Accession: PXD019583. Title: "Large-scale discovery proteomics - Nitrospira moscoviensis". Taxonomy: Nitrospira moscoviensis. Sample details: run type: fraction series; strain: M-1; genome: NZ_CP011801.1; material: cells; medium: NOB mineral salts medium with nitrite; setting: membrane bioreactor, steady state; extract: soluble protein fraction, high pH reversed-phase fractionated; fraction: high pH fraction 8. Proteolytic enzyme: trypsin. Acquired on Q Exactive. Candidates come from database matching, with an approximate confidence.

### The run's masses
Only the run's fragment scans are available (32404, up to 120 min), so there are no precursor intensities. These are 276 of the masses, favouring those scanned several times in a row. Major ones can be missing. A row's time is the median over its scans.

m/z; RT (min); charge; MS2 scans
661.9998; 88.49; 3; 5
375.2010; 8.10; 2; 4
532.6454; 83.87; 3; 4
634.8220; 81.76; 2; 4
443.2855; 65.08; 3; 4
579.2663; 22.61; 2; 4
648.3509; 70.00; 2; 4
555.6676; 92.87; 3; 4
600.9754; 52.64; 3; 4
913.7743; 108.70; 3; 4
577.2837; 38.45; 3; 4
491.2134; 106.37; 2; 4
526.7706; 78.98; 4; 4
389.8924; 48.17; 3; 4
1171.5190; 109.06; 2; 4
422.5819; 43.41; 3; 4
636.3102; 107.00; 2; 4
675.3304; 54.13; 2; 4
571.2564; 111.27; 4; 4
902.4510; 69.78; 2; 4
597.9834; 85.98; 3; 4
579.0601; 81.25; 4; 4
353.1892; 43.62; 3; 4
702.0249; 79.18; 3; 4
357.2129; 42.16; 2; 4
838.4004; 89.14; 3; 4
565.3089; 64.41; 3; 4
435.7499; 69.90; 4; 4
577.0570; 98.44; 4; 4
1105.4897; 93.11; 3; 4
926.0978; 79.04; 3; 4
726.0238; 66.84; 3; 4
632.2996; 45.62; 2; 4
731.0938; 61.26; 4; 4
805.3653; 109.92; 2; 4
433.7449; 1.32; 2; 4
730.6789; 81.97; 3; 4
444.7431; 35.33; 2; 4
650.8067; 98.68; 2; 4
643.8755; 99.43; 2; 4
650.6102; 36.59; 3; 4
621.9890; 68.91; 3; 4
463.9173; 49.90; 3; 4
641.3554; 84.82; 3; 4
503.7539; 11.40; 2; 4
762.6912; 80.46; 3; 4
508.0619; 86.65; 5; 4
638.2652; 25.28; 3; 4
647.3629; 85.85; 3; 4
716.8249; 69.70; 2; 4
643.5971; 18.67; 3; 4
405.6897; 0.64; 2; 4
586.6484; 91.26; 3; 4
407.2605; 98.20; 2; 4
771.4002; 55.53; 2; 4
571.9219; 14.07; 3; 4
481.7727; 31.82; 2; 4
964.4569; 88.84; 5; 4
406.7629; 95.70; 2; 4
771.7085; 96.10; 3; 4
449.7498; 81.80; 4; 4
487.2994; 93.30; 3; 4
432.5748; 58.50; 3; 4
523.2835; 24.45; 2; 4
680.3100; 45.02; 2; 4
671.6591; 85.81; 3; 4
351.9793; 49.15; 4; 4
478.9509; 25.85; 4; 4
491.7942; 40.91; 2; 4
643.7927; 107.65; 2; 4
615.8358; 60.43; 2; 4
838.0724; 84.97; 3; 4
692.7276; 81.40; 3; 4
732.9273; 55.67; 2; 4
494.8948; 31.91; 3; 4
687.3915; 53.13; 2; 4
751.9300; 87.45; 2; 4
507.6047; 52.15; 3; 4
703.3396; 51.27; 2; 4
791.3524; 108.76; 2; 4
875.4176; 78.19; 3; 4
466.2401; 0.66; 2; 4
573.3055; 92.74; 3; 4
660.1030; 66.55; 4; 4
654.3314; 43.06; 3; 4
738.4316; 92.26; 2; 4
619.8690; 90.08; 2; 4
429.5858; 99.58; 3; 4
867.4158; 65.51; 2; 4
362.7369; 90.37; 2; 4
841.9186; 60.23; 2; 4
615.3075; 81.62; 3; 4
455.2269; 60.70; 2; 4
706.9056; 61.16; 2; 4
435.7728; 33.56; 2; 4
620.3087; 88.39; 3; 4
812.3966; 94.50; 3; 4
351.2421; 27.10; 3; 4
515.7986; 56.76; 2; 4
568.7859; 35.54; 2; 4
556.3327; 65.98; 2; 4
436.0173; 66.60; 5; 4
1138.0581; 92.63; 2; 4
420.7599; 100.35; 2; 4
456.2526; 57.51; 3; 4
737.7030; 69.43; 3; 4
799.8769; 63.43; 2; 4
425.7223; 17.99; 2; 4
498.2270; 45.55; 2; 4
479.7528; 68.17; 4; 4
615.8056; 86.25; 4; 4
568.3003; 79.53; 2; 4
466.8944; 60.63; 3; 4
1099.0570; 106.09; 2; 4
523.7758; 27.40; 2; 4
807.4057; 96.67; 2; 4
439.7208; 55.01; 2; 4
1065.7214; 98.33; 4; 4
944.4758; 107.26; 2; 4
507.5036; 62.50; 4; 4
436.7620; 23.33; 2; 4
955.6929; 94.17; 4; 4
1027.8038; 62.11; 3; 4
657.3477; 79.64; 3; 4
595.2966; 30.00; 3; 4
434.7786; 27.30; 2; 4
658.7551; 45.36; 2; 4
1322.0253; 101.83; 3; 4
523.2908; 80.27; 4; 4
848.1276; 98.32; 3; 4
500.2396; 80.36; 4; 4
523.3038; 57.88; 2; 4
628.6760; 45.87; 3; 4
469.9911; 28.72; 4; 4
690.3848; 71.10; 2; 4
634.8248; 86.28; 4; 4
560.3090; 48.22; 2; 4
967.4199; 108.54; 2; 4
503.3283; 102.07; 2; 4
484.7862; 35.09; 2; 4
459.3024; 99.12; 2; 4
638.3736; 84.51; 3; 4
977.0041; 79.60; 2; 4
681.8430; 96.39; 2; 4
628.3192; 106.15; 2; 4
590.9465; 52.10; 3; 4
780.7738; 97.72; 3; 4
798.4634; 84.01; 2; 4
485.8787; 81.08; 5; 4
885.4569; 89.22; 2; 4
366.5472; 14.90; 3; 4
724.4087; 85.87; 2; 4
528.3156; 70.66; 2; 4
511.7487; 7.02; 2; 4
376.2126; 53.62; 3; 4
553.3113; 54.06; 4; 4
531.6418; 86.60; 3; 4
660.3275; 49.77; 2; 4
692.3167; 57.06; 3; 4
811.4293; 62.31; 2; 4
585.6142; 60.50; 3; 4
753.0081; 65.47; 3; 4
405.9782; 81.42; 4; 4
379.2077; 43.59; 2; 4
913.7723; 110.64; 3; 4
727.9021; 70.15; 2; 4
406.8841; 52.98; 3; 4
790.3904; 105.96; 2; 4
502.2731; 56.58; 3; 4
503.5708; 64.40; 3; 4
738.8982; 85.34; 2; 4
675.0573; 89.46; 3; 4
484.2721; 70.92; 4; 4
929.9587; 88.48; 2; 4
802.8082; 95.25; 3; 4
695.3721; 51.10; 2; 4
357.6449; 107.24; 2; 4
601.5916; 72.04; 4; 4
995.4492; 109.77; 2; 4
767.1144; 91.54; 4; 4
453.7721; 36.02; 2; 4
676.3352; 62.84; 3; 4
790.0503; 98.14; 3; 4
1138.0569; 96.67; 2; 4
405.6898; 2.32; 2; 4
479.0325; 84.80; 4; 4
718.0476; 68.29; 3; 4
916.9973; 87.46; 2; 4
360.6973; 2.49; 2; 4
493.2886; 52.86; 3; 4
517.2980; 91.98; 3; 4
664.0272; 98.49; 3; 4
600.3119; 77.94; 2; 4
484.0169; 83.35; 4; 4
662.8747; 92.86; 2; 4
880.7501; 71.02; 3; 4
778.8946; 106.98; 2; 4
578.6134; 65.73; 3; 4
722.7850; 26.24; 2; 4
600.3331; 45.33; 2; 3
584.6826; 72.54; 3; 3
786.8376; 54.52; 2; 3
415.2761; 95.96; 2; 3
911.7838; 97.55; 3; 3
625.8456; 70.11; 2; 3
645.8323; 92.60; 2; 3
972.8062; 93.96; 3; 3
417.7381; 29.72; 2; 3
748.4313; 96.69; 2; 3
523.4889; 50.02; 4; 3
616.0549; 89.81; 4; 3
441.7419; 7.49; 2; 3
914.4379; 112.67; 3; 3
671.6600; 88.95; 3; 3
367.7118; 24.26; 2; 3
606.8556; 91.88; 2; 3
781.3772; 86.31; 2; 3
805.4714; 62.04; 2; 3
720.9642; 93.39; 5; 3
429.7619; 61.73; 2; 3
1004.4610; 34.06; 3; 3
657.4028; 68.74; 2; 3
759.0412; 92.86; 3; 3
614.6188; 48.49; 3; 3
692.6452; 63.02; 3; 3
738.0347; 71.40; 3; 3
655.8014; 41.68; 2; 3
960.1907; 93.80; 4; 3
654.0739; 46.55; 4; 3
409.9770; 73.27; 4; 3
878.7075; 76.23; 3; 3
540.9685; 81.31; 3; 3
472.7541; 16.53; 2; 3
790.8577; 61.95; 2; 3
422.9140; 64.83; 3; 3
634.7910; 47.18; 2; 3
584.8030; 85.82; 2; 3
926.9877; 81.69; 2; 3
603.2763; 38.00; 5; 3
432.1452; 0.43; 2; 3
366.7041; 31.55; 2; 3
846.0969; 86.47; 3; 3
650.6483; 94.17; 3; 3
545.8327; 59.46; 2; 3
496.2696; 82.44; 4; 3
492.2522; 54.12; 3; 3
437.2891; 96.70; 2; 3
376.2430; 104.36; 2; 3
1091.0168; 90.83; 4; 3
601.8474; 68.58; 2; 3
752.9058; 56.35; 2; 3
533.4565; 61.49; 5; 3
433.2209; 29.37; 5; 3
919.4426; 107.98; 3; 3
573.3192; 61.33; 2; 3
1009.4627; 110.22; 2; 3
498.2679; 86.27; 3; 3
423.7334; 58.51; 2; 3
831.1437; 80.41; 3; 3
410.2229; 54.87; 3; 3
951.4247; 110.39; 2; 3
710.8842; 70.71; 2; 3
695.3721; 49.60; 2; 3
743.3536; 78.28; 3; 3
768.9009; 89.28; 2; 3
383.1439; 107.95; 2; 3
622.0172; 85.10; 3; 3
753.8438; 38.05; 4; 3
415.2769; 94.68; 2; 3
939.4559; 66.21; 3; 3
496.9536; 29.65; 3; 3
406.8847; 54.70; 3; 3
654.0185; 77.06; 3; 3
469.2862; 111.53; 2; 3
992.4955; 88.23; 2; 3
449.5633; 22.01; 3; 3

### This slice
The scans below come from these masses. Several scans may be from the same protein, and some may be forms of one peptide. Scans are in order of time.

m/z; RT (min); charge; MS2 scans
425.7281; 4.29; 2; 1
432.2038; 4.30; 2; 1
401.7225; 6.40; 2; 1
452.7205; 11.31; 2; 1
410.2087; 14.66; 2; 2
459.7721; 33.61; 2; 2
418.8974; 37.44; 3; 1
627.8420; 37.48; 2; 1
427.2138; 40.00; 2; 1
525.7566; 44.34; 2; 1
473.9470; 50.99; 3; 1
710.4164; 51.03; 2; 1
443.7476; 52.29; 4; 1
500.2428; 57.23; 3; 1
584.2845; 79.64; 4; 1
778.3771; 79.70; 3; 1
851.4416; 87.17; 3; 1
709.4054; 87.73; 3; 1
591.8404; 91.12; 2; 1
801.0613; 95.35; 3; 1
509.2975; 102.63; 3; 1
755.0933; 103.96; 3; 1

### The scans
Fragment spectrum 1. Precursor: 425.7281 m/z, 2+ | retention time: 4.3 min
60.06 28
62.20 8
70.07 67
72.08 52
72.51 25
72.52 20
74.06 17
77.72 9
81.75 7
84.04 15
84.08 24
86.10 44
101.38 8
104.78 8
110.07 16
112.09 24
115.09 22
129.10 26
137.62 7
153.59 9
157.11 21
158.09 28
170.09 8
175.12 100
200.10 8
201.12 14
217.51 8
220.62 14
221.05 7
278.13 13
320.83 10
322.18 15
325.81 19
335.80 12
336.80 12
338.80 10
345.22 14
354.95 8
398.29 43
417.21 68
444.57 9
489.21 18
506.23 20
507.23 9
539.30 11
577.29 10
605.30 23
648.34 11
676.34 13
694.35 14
Leading candidate: RYGEVAR (confidence 0.98)
Fragment annotation:
* 175.12 = y1
* 345.22 = y3
* 694.35 = y6
* 506.23 = b4
* 605.30 = b5
* 676.34 = b6
* 157.11 = y1-H2O
* 158.09 = y1-NH3
* 489.21 = b4-NH3
* 648.34 = a6
* 417.21 = parent-NH3^2
* 72.08 = V immonium
* 84.04 = E-H2O immonium
* 112.09 = R-NH3 immonium

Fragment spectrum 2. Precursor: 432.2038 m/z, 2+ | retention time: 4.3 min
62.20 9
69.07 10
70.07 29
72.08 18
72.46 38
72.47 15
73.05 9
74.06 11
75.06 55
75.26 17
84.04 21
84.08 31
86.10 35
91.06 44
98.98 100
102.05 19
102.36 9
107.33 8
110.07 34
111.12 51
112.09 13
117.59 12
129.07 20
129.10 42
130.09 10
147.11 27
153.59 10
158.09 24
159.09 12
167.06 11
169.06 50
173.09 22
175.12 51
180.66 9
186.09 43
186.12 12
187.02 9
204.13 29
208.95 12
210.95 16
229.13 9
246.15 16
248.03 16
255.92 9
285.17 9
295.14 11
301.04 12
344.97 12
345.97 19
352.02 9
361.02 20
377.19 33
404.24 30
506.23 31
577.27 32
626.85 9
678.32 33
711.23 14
Leading candidate: GQTAEMAR (confidence 0.99)
Fragment annotation:
* 175.12 = y1
* 246.15 = y2
* 377.19 = y3
* 506.23 = y4
* 577.27 = y5
* 678.32 = y6
* 186.09 = b2
* 229.13 = y2-NH3
* 169.06 = b2-NH3
* 158.09 = a2
* 84.04 = E-H2O immonium
* 102.05 = E immonium
* 112.09 = R-NH3 immonium

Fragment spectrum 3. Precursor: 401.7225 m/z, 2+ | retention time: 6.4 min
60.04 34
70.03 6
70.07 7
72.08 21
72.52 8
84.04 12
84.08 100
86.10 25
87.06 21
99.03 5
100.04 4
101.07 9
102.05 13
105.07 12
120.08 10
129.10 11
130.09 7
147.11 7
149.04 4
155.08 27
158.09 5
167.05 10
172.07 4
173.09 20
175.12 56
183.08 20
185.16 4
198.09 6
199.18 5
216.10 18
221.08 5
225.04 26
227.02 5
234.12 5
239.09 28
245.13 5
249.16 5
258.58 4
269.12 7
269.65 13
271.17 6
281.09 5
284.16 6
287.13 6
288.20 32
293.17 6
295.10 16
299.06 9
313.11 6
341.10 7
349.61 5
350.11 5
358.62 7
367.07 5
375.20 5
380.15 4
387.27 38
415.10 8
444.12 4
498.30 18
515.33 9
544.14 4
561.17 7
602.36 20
Leading candidate: EASQVIR (confidence 0.99)
Fragment annotation:
* 175.12 = y1
* 288.20 = y2
* 387.27 = y3
* 515.33 = y4
* 602.36 = y5
* 158.09 = y1-NH3
* 271.17 = y2-NH3
* 498.30 = y4-NH3
* 293.17 = y5-NH3^2
* 183.08 = b2-H2O
* 102.05 = a1
* 173.09 = a2
* 269.12 = int(ASQ-H2O)
* 287.13 = int(ASQ)
* 60.04 = S immonium
* 72.08 = V immonium
* 84.04 = E-H2O immonium
* 86.10 = L/I immonium
* 101.07 = Q immonium

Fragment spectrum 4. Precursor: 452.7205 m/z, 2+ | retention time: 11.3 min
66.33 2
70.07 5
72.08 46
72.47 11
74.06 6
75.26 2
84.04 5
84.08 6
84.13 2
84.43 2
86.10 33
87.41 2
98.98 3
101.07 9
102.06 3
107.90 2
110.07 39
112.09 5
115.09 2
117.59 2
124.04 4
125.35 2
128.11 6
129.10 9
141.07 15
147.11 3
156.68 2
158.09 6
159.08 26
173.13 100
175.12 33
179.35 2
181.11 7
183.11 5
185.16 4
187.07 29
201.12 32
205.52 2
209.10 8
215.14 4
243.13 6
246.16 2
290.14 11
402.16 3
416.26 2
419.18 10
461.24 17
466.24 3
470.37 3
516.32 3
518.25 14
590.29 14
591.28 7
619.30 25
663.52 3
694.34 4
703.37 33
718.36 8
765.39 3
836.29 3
Leading candidate: GEVTVEDR (confidence 0.99)
Fragment annotation:
* 175.12 = y1
* 290.14 = y2
* 419.18 = y3
* 518.25 = y4
* 619.30 = y5
* 718.36 = y6
* 187.07 = b2
* 158.09 = y1-NH3
* 402.16 = y3-NH3
* 159.08 = a2
* 72.08 = V immonium
* 74.06 = T immonium
* 84.04 = E-H2O immonium
* 102.06 = E immonium
* 112.09 = R-NH3 immonium

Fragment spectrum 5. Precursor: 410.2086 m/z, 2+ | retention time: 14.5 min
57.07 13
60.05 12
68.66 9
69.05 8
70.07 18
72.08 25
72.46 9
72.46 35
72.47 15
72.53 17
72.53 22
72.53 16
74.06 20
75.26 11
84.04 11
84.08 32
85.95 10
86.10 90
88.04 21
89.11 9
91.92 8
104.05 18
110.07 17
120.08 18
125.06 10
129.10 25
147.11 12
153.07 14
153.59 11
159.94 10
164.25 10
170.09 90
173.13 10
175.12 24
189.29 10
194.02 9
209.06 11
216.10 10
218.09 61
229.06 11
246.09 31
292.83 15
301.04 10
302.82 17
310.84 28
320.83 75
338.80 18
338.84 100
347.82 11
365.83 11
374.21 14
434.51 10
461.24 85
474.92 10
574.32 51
Leading candidate: NMISGAAR (confidence 0.98)
Fragment annotation:
* 175.12 = y1
* 374.21 = y4
* 461.24 = y5
* 574.32 = y6
* 246.09 = b2
* 229.06 = b2-NH3
* 218.09 = a2
* 216.10 = int(SGA)
* 60.05 = S immonium
* 86.10 = L/I immonium
* 104.05 = M immonium

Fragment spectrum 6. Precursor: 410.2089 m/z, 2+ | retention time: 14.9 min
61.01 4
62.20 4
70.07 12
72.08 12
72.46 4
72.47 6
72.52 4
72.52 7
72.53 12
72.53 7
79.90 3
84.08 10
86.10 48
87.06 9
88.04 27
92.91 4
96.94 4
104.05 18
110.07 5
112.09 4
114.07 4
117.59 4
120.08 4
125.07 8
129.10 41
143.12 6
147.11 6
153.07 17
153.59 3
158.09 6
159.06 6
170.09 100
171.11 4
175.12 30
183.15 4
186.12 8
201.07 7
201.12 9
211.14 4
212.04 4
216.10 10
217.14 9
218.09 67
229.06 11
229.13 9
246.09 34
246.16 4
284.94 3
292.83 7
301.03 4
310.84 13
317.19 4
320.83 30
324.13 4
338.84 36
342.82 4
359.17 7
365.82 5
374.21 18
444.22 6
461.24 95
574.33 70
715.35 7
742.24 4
Same precursor as scan 5 and at about the same time. Shared peaks include scan 5's b2, y1, y4, y5 and y6.
Leading candidate: NMISGAAR (confidence 0.99)
Fragment annotation:
* 175.12 = y1
* 246.16 = y2
* 317.19 = y3
* 374.21 = y4
* 461.24 = y5
* 574.33 = y6
* 246.09 = b2
* 359.17 = b3
* 158.09 = y1-NH3
* 229.13 = y2-NH3
* 444.22 = y5-NH3
* 229.06 = b2-NH3
* 87.06 = a1
* 218.09 = a2
* 201.12 = int(IS)
* 216.10 = int(SGA)
* 86.10 = L/I immonium
* 104.05 = M immonium
* 112.09 = R-NH3 immonium

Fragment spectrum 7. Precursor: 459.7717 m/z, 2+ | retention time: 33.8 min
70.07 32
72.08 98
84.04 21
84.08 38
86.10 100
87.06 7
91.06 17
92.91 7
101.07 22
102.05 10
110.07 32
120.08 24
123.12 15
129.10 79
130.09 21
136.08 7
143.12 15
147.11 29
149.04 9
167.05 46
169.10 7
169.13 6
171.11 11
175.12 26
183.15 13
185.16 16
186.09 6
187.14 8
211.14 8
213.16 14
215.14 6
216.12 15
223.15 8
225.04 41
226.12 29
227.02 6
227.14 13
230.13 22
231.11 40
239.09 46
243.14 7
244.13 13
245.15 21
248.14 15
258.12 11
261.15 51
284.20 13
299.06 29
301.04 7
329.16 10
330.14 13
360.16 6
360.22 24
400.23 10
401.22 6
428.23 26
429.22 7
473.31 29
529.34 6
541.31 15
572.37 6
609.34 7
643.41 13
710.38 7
Leading candidate: QFAVIVNK (confidence 0.99)
Fragment annotation:
* 147.11 = y1
* 261.15 = y2
* 360.22 = y3
* 473.31 = y4
* 572.37 = y5
* 643.41 = y6
* 129.10 = y1-H2O
* 130.09 = y1-NH3
* 243.14 = y2-H2O
* 244.13 = y2-NH3
* 258.12 = b2-H2O
* 329.16 = b3-H2O
* 330.14 = b3-NH3
* 428.23 = b4-H2O
* 541.31 = b5-H2O
* 101.07 = a1
* 248.14 = a2
* 284.20 = int(AVI)
* 72.08 = V immonium
* 84.04 = Q-NH3 immonium
* 84.08 = K-NH3 immonium
* 86.10 = L/I immonium
* 87.06 = N immonium
* 120.08 = F immonium

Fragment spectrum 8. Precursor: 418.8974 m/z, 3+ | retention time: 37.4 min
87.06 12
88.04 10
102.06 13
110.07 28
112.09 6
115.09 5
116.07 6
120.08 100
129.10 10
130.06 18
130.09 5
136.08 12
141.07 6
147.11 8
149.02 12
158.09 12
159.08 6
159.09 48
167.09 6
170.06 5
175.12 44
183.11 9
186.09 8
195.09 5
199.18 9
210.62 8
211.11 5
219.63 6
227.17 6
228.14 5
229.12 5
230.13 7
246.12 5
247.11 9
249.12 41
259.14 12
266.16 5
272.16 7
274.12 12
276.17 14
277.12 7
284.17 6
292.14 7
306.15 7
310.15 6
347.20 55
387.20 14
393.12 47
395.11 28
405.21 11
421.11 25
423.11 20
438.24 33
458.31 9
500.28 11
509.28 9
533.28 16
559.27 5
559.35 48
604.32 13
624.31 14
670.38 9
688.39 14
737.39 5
Leading candidate: QYIIIDAPGHK (confidence 0.99)
Fragment annotation:
* 147.11 = y1
* 284.17 = y2
* 438.24 = y4
* 219.63 = y4^2
* 509.28 = y5
* 624.31 = y6
* 737.39 = y7
* 405.21 = b3
* 129.10 = y1-H2O
* 130.09 = y1-NH3
* 266.16 = y2-H2O
* 274.12 = b2-H2O
* 387.20 = b3-H2O
* 500.28 = b4-H2O
* 88.04 = D immonium
* 110.07 = H immonium
* 136.08 = Y immonium

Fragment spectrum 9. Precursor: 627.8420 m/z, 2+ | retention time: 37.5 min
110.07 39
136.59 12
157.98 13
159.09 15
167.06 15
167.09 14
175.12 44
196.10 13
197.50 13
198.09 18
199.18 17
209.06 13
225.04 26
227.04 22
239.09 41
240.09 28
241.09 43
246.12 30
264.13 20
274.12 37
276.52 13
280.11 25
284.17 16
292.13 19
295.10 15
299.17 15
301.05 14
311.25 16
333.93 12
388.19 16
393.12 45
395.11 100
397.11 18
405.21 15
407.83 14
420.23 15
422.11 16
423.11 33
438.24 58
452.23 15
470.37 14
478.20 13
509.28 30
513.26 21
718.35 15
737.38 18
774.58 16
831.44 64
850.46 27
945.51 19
The same neutral mass as scan 8, at another charge and at about the same time. Recurring here: that scan's b3, y2, y4, y5 and y7.
Leading candidate: QYIIIDAPGHK (confidence 0.99)
Fragment annotation:
* 284.17 = y2
* 438.24 = y4
* 509.28 = y5
* 737.38 = y7
* 850.46 = y8
* 292.13 = b2
* 405.21 = b3
* 420.23 = y4-H2O
* 274.12 = b2-H2O
* 388.19 = b3-NH3
* 264.13 = a2
* 110.07 = H immonium

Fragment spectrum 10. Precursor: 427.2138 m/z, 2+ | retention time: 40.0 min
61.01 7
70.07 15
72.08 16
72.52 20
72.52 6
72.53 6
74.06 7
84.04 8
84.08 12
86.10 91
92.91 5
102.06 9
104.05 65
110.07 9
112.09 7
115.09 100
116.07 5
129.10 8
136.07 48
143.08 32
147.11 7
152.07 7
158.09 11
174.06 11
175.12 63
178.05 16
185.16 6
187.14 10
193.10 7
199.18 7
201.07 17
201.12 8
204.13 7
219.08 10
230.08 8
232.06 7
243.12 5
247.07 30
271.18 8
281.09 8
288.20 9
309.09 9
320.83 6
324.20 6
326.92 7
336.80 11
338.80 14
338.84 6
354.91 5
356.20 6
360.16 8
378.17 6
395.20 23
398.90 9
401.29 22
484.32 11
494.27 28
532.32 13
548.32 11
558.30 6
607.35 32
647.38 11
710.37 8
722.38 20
Leading candidate: MDLVGYR (confidence 0.99)
Fragment annotation:
* 175.12 = y1
* 395.20 = y3
* 494.27 = y4
* 607.35 = y5
* 722.38 = y6
* 247.07 = b2
* 360.16 = b3
* 158.09 = y1-NH3
* 378.17 = y3-NH3
* 219.08 = a2
* 72.08 = V immonium
* 86.10 = L/I immonium
* 104.05 = M immonium
* 112.09 = R-NH3 immonium
* 136.07 = Y immonium

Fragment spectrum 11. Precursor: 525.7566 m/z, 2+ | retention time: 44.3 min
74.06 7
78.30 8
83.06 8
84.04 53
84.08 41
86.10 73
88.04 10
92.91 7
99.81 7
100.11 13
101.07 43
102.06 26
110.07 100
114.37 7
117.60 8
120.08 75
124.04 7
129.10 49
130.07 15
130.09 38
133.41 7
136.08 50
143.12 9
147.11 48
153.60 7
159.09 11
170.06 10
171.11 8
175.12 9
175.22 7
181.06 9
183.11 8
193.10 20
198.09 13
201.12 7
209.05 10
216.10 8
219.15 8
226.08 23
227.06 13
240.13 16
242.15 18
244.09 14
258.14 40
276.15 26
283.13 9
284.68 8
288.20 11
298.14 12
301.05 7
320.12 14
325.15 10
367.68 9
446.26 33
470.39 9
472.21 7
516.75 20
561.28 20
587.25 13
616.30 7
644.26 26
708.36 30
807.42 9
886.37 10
Leading candidate: QDVFDGIEK (confidence 0.99)
Fragment annotation:
* 147.11 = y1
* 276.15 = y2
* 446.26 = y4
* 561.28 = y5
* 708.36 = y6
* 807.42 = y7
* 244.09 = b2
* 129.10 = y1-H2O
* 130.09 = y1-NH3
* 258.14 = y2-H2O
* 226.08 = b2-H2O
* 227.06 = b2-NH3
* 325.15 = b3-H2O
* 472.21 = b4-H2O
* 587.25 = b5-H2O
* 644.26 = b6-H2O
* 101.07 = a1
* 216.10 = a2
* 516.75 = parent-H2O^2
* 143.12 = int(GI-CO)
* 171.11 = int(GI)
* 320.12 = int(FDG)
* 84.04 = E-H2O immonium
* 84.08 = K-NH3 immonium
* 86.10 = L/I immonium
* 88.04 = D immonium
* 102.06 = E immonium
* 120.08 = F immonium

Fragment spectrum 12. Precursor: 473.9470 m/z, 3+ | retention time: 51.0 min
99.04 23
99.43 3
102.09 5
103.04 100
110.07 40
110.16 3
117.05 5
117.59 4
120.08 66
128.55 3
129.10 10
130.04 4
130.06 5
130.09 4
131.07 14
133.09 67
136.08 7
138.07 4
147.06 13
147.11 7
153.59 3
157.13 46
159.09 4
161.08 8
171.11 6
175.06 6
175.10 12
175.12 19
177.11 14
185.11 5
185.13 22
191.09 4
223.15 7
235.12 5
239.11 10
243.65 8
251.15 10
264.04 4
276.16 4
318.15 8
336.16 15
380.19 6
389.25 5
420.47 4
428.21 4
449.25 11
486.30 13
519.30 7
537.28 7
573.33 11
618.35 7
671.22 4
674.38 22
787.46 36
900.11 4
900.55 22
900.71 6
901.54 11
Leading candidate: LAPTHLLTSPLTR (confidence 0.99)
Fragment annotation:
* 175.12 = y1
* 276.16 = y2
* 389.25 = y3
* 486.30 = y4
* 243.65 = y4^2
* 573.33 = y5
* 674.38 = y6
* 787.46 = y7
* 900.55 = y8
* 519.30 = y9^2
* 618.35 = y11^2
* 185.13 = b2
* 157.13 = a2
* 318.15 = int(PTH-H2O)
* 336.16 = int(PTH)
* 449.25 = int(PTHL)
* 110.07 = H immonium

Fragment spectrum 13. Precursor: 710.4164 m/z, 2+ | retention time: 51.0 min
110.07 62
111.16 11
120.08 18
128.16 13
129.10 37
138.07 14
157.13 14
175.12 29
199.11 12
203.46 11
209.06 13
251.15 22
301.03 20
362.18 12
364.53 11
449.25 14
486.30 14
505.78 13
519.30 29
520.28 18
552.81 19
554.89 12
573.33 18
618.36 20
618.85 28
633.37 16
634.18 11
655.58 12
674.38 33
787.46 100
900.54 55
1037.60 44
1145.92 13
Same neutral mass as scan 12, at another charge and at about the same time. The peaks in common include that scan's y1, y4, y5, y6, y7, y8, y9^2 and y11^2.
Leading candidate: LAPTHLLTSPLTR (confidence 0.99)
Fragment annotation:
* 175.12 = y1
* 486.30 = y4
* 573.33 = y5
* 674.38 = y6
* 787.46 = y7
* 900.54 = y8
* 1037.60 = y9
* 519.30 = y9^2
* 618.36 = y11^2
* 520.28 = b5
* 633.37 = b6
* 157.13 = a2
* 199.11 = int(PT)
* 251.15 = int(HL)
* 110.07 = H immonium
* 618.85 = y11^2+i

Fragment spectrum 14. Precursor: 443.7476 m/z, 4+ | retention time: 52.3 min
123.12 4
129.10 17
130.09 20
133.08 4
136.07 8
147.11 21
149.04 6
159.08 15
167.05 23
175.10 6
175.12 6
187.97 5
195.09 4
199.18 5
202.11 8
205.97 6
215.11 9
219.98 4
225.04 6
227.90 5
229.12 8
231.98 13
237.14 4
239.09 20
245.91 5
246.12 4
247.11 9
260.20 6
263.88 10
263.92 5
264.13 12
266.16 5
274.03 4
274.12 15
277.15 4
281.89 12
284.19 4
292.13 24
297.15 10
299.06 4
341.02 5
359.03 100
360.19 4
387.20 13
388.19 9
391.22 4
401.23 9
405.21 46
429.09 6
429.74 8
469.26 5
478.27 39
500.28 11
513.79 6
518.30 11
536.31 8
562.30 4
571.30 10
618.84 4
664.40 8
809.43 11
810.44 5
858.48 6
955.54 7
Against scan 8, the neutral mass is about 517.29 Da heavier. Shared peaks include scan 8's b3 and y1. Shifted by that mass, divided by the ion's charge: scan 8's y4 to 955.54 (y8 here), y4^2 to 478.27 (y8^2 here).
Leading candidate: QYIIIDAPGHKEFLK (confidence 0.99)
Fragment annotation:
* 147.11 = y1
* 260.20 = y2
* 536.31 = y4
* 664.40 = y5
* 401.23 = y6^2
* 858.48 = y7
* 429.74 = y7^2
* 955.54 = y8
* 478.27 = y8^2
* 513.79 = y9^2
* 571.30 = y10^2
* 292.13 = b2
* 405.21 = b3
* 518.30 = b4
* 618.84 = b11^2
* 129.10 = y1-H2O
* 130.09 = y1-NH3
* 469.26 = y8-H2O^2
* 562.30 = y10-H2O^2
* 274.12 = b2-H2O
* 387.20 = b3-H2O
* 388.19 = b3-NH3
* 500.28 = b4-H2O
* 264.13 = a2
* 195.09 = int(GH)
* 229.12 = int(ID)
* 266.16 = int(HK)
* 277.15 = int(YI)
* 136.07 = Y immonium

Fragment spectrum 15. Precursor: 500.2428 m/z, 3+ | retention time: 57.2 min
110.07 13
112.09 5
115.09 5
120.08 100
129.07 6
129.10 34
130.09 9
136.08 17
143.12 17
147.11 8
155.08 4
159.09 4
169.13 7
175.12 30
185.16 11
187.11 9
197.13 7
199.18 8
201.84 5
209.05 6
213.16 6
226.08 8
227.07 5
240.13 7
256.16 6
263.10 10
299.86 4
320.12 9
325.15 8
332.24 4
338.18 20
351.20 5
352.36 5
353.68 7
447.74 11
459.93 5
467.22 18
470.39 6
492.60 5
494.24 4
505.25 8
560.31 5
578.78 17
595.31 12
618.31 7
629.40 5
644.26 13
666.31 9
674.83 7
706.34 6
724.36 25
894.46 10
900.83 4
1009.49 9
Against scan 11, this peptide measures about 448.21 Da heavier. Shifted by that mass: that scan's y1 to 595.31 (y4 here), y2 to 724.36 (y5 here), y4 to 894.46 (y7 here), y5 to 1009.49 (y8 here).
Leading candidate: QDVFDGIEKEYR (confidence 0.99)
Fragment annotation:
* 175.12 = y1
* 338.18 = y2
* 467.22 = y3
* 595.31 = y4
* 724.36 = y5
* 894.46 = y7
* 447.74 = y7^2
* 1009.49 = y8
* 505.25 = y8^2
* 578.78 = y9^2
* 353.68 = y5-H2O^2
* 226.08 = b2-H2O
* 227.07 = b2-NH3
* 325.15 = b3-H2O
* 644.26 = b6-H2O
* 494.24 = parent-H2O^3
* 263.10 = int(FD)
* 320.12 = int(FDG)
* 112.09 = R-NH3 immonium
* 120.08 = F immonium
* 136.08 = Y immonium

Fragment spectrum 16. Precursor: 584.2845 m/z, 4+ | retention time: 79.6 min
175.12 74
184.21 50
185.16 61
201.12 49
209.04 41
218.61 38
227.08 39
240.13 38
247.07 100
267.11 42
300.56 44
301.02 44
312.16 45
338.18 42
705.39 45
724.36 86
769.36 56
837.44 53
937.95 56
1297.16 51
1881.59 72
Leading candidate: MDLVGYRQDVFDGIEKEYR picked at isotope +1 (confidence 0.90)
Fragment annotation:
* 175.12 = y1
* 338.18 = y2
* 724.36 = y5
* 837.44 = y6
* 937.95 = y15^2
* 247.07 = b2

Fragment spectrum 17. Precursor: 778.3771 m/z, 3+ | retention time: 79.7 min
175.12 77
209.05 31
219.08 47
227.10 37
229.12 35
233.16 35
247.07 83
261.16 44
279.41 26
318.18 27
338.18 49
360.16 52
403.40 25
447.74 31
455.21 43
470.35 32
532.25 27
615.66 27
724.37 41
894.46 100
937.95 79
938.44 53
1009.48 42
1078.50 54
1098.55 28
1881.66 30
Compared with scan 15, this peptide measures about 834.40 Da heavier. The peaks in common include that scan's y1, y2, y5, y7, y7^2 and y8.
Leading candidate: MDLVGYRQDVFDGIEKEYR (confidence 0.99)
Fragment annotation:
* 175.12 = y1
* 338.18 = y2
* 724.37 = y5
* 894.46 = y7
* 447.74 = y7^2
* 1009.48 = y8
* 937.95 = y15^2
* 247.07 = b2
* 360.16 = b3
* 1078.50 = b9
* 219.08 = a2
* 229.12 = int(DL)

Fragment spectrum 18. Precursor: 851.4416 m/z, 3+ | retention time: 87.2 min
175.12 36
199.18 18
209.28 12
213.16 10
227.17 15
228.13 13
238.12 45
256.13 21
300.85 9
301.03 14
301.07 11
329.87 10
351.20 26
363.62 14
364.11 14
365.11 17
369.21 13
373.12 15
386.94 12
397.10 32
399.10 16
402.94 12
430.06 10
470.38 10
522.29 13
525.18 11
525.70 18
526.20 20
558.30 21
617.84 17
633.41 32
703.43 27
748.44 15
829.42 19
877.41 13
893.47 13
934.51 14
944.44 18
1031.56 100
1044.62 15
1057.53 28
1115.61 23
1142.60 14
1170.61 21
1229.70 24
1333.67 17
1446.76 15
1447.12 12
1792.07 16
Leading candidate: LLTAAHHAGSVGFMQPWDFVVIR (confidence 0.90)
Fragment annotation:
* 175.12 = y1
* 633.41 = y5
* 748.44 = y6
* 934.51 = y7
* 1031.56 = y8
* 227.17 = b2
* 1115.61 = b12
* 558.30 = b12^2
* 1142.60 = y9-NH3
* 199.18 = a2

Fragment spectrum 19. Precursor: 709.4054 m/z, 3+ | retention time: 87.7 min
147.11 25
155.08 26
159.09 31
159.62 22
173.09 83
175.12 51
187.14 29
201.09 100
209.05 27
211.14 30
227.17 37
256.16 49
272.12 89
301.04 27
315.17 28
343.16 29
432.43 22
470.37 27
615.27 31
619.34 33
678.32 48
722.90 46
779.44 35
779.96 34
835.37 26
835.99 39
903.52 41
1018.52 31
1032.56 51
Leading candidate: AEAALLLIDALEGVKEQSKK (confidence 0.99)
Fragment annotation:
* 147.11 = y1
* 619.34 = y5
* 903.52 = y8
* 1032.56 = y9
* 722.90 = y13^2
* 779.44 = y14^2
* 835.99 = y15^2
* 201.09 = b2
* 272.12 = b3
* 343.16 = b4
* 173.09 = a2
* 315.17 = a4
* 227.17 = int(LL)
* 256.16 = int(AAL)

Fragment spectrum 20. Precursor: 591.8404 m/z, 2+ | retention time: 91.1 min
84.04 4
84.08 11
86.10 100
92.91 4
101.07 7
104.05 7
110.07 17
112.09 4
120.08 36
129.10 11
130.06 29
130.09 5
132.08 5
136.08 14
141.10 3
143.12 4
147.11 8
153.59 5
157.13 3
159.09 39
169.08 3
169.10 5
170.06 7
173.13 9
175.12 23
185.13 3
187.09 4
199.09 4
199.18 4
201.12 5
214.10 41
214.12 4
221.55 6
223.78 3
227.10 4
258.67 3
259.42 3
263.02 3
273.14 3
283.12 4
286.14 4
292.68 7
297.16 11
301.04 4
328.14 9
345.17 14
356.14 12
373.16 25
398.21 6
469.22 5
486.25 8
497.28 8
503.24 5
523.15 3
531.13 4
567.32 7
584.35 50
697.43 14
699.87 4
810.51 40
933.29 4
Leading candidate: WWLLPAQLR (confidence 0.99)
Fragment annotation:
* 175.12 = y1
* 584.35 = y5
* 292.68 = y5^2
* 697.43 = y6
* 810.51 = y7
* 373.16 = b2
* 486.25 = b3
* 567.32 = y5-NH3
* 345.17 = a2
* 141.10 = int(PA-CO)
* 169.10 = int(PA)
* 297.16 = int(PAQ)
* 84.04 = Q-NH3 immonium
* 86.10 = L/I immonium
* 101.07 = Q immonium
* 112.09 = R-NH3 immonium
* 159.09 = W immonium

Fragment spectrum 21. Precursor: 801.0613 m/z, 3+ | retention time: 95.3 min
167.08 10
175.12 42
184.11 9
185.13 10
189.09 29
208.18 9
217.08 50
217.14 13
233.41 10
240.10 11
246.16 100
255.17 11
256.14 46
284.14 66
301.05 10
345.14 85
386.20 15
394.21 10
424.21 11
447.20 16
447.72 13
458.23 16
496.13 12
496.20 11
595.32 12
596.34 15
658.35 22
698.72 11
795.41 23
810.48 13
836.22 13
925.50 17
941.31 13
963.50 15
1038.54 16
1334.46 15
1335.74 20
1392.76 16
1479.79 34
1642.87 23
Leading candidate: SEQMPWYSGPTVLDTLSSFKK (confidence 0.99)
Fragment annotation:
* 596.34 = y5
* 810.48 = y7
* 925.50 = y8
* 1335.74 = y12
* 1392.76 = y13
* 1479.79 = y14
* 1642.87 = y15
* 963.50 = y17^2
* 217.08 = b2
* 345.14 = b3
* 246.16 = y4-H2O^2
* 189.09 = a2
* 256.14 = int(PW-CO)
* 284.14 = int(PW)
* 447.20 = int(PWY)

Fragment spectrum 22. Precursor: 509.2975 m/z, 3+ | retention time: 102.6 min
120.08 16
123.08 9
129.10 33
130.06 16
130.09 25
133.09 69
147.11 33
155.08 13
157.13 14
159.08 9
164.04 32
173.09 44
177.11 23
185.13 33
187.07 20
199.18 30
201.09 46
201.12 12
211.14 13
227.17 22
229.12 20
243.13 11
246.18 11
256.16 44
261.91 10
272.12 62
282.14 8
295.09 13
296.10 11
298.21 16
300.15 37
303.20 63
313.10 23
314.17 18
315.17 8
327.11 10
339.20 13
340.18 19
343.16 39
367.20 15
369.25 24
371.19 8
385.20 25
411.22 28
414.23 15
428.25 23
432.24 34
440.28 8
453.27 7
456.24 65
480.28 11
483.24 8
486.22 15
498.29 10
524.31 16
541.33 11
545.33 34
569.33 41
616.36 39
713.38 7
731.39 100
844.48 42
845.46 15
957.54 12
Against scan 19, the neutral mass is about 600.32 Da lighter. The peaks in common include that scan's b2, b3, b4 and y1. Moved by the same mass: that scan's y8 to 303.20 (y3 here), y9 to 432.24 (y4 here).
Leading candidate: AEAALLLIDALEGVK (confidence 0.99)
Fragment annotation:
* 147.11 = y1
* 246.18 = y2
* 303.20 = y3
* 432.24 = y4
* 545.33 = y5
* 616.36 = y6
* 731.39 = y7
* 844.48 = y8
* 201.09 = b2
* 272.12 = b3
* 343.16 = b4
* 456.24 = b5
* 569.33 = b6
* 129.10 = y1-H2O
* 130.09 = y1-NH3
* 414.23 = y4-H2O
* 713.38 = y7-H2O
* 173.09 = a2
* 315.17 = a4
* 428.25 = a5
* 541.33 = a6
* 157.13 = int(AL-CO)
* 159.08 = int(DA-CO)
* 185.13 = int(AL)
* 187.07 = int(DA)
* 199.18 = int(LL-CO)
* 201.12 = int(ID-CO)
* 227.17 = int(LL)
* 229.12 = int(ID)
* 243.13 = int(LE)
* 256.16 = int(AAL)
* 298.21 = int(ALL)
* 300.15 = int(IDA)
* 314.17 = int(ALE)
* 369.25 = int(AALL)
* 371.19 = int(ALEG)
* 385.20 = int(EAAL)

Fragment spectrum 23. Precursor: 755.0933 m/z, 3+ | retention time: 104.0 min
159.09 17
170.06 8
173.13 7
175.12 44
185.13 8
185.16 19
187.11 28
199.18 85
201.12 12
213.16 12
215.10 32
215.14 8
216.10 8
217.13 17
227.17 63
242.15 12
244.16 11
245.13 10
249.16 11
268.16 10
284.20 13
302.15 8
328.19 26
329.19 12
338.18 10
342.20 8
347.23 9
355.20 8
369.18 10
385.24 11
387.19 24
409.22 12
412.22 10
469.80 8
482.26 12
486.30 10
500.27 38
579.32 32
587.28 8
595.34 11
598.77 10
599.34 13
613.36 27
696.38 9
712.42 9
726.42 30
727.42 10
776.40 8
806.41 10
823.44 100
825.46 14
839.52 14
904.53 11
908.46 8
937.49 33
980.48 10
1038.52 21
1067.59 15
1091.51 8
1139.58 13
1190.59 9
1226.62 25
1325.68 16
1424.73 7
Leading candidate: LLIDTGLIVVSTTNPFGLAYR (confidence 0.99)
Fragment annotation:
* 175.12 = y1
* 338.18 = y2
* 409.22 = y3
* 579.32 = y5
* 823.44 = y7
* 412.22 = y7^2
* 937.49 = y8
* 1038.52 = y9
* 1139.58 = y10
* 1226.62 = y11
* 1325.68 = y12
* 1424.73 = y13
* 227.17 = b2
* 613.36 = b6
* 726.42 = b7
* 839.52 = b8
* 806.41 = y7-NH3
* 595.34 = b6-H2O
* 199.18 = a2
* 185.13 = int(LA)
* 185.16 = int(IV-CO)
* 187.11 = int(VS)
* 213.16 = int(IV)
* 242.15 = int(GLA)
* 284.20 = int(GLI)
* 302.15 = int(PFG)
* 342.20 = int(LID)
* 385.24 = int(TGLI)
* 387.19 = int(IDTG)

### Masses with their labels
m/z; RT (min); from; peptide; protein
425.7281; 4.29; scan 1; RYGEVAR; cysNC
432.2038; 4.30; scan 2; GQTAEMAR; cysNC
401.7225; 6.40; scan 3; EASQVIR; cysNC
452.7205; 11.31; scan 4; GEVTVEDR; cysNC
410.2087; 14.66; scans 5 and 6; NMISGAAR; cysNC
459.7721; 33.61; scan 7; QFAVIVNK; cysNC
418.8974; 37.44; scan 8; QYIIIDAPGHK; cysNC
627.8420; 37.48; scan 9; QYIIIDAPGHK; cysNC
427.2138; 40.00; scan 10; MDLVGYR; cysNC
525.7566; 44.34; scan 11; QDVFDGIEK; cysNC
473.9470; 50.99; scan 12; LAPTHLLTSPLTR; Phosphohistidine phosphatase SixA (A0A0K2GC44)
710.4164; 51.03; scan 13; LAPTHLLTSPLTR; Phosphohistidine phosphatase SixA (A0A0K2GC44)
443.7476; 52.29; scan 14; QYIIIDAPGHKEFLK; cysNC
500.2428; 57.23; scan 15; QDVFDGIEKEYR; cysNC
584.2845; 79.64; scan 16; MDLVGYRQDVFDGIEKEYR picked at isotope +1; cysNC
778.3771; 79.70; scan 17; MDLVGYRQDVFDGIEKEYR; cysNC
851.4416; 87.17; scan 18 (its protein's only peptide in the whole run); LLTAAHHAGSVGFMQPWDFVVIR; Putative Cob(II)yrinic acid a,c-diamide reductase (A0A0K2GBK7) (rests on one peptide)
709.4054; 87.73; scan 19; AEAALLLIDALEGVKEQSKK; cysNC
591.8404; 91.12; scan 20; WWLLPAQLR; Phosphohistidine phosphatase SixA (A0A0K2GC44)
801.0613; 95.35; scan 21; SEQMPWYSGPTVLDTLSSFKK; cysNC
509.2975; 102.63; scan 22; AEAALLLIDALEGVK; cysNC
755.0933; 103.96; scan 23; LLIDTGLIVVSTTNPFGLAYR; cysNC

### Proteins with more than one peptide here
- Scans 1, 2, 3, 4, 5, 6, 7, 8, 9, 10, 11, 14, 15, 16, 17, 19, 21, 22 and 23: 16 peptides of sulfate adenylyltransferase (cysNC, A0A0K2G723). These scans cover residues 91-133, 145-171, 199-219, 441-448 and 509-551 of its 616 residues.
- Scans 12, 13 and 20: 2 peptides of Phosphohistidine phosphatase SixA (NITMOv2_2101, A0A0K2GC44). These scans cover residues 46-58 and 154-162 of its 173 residues.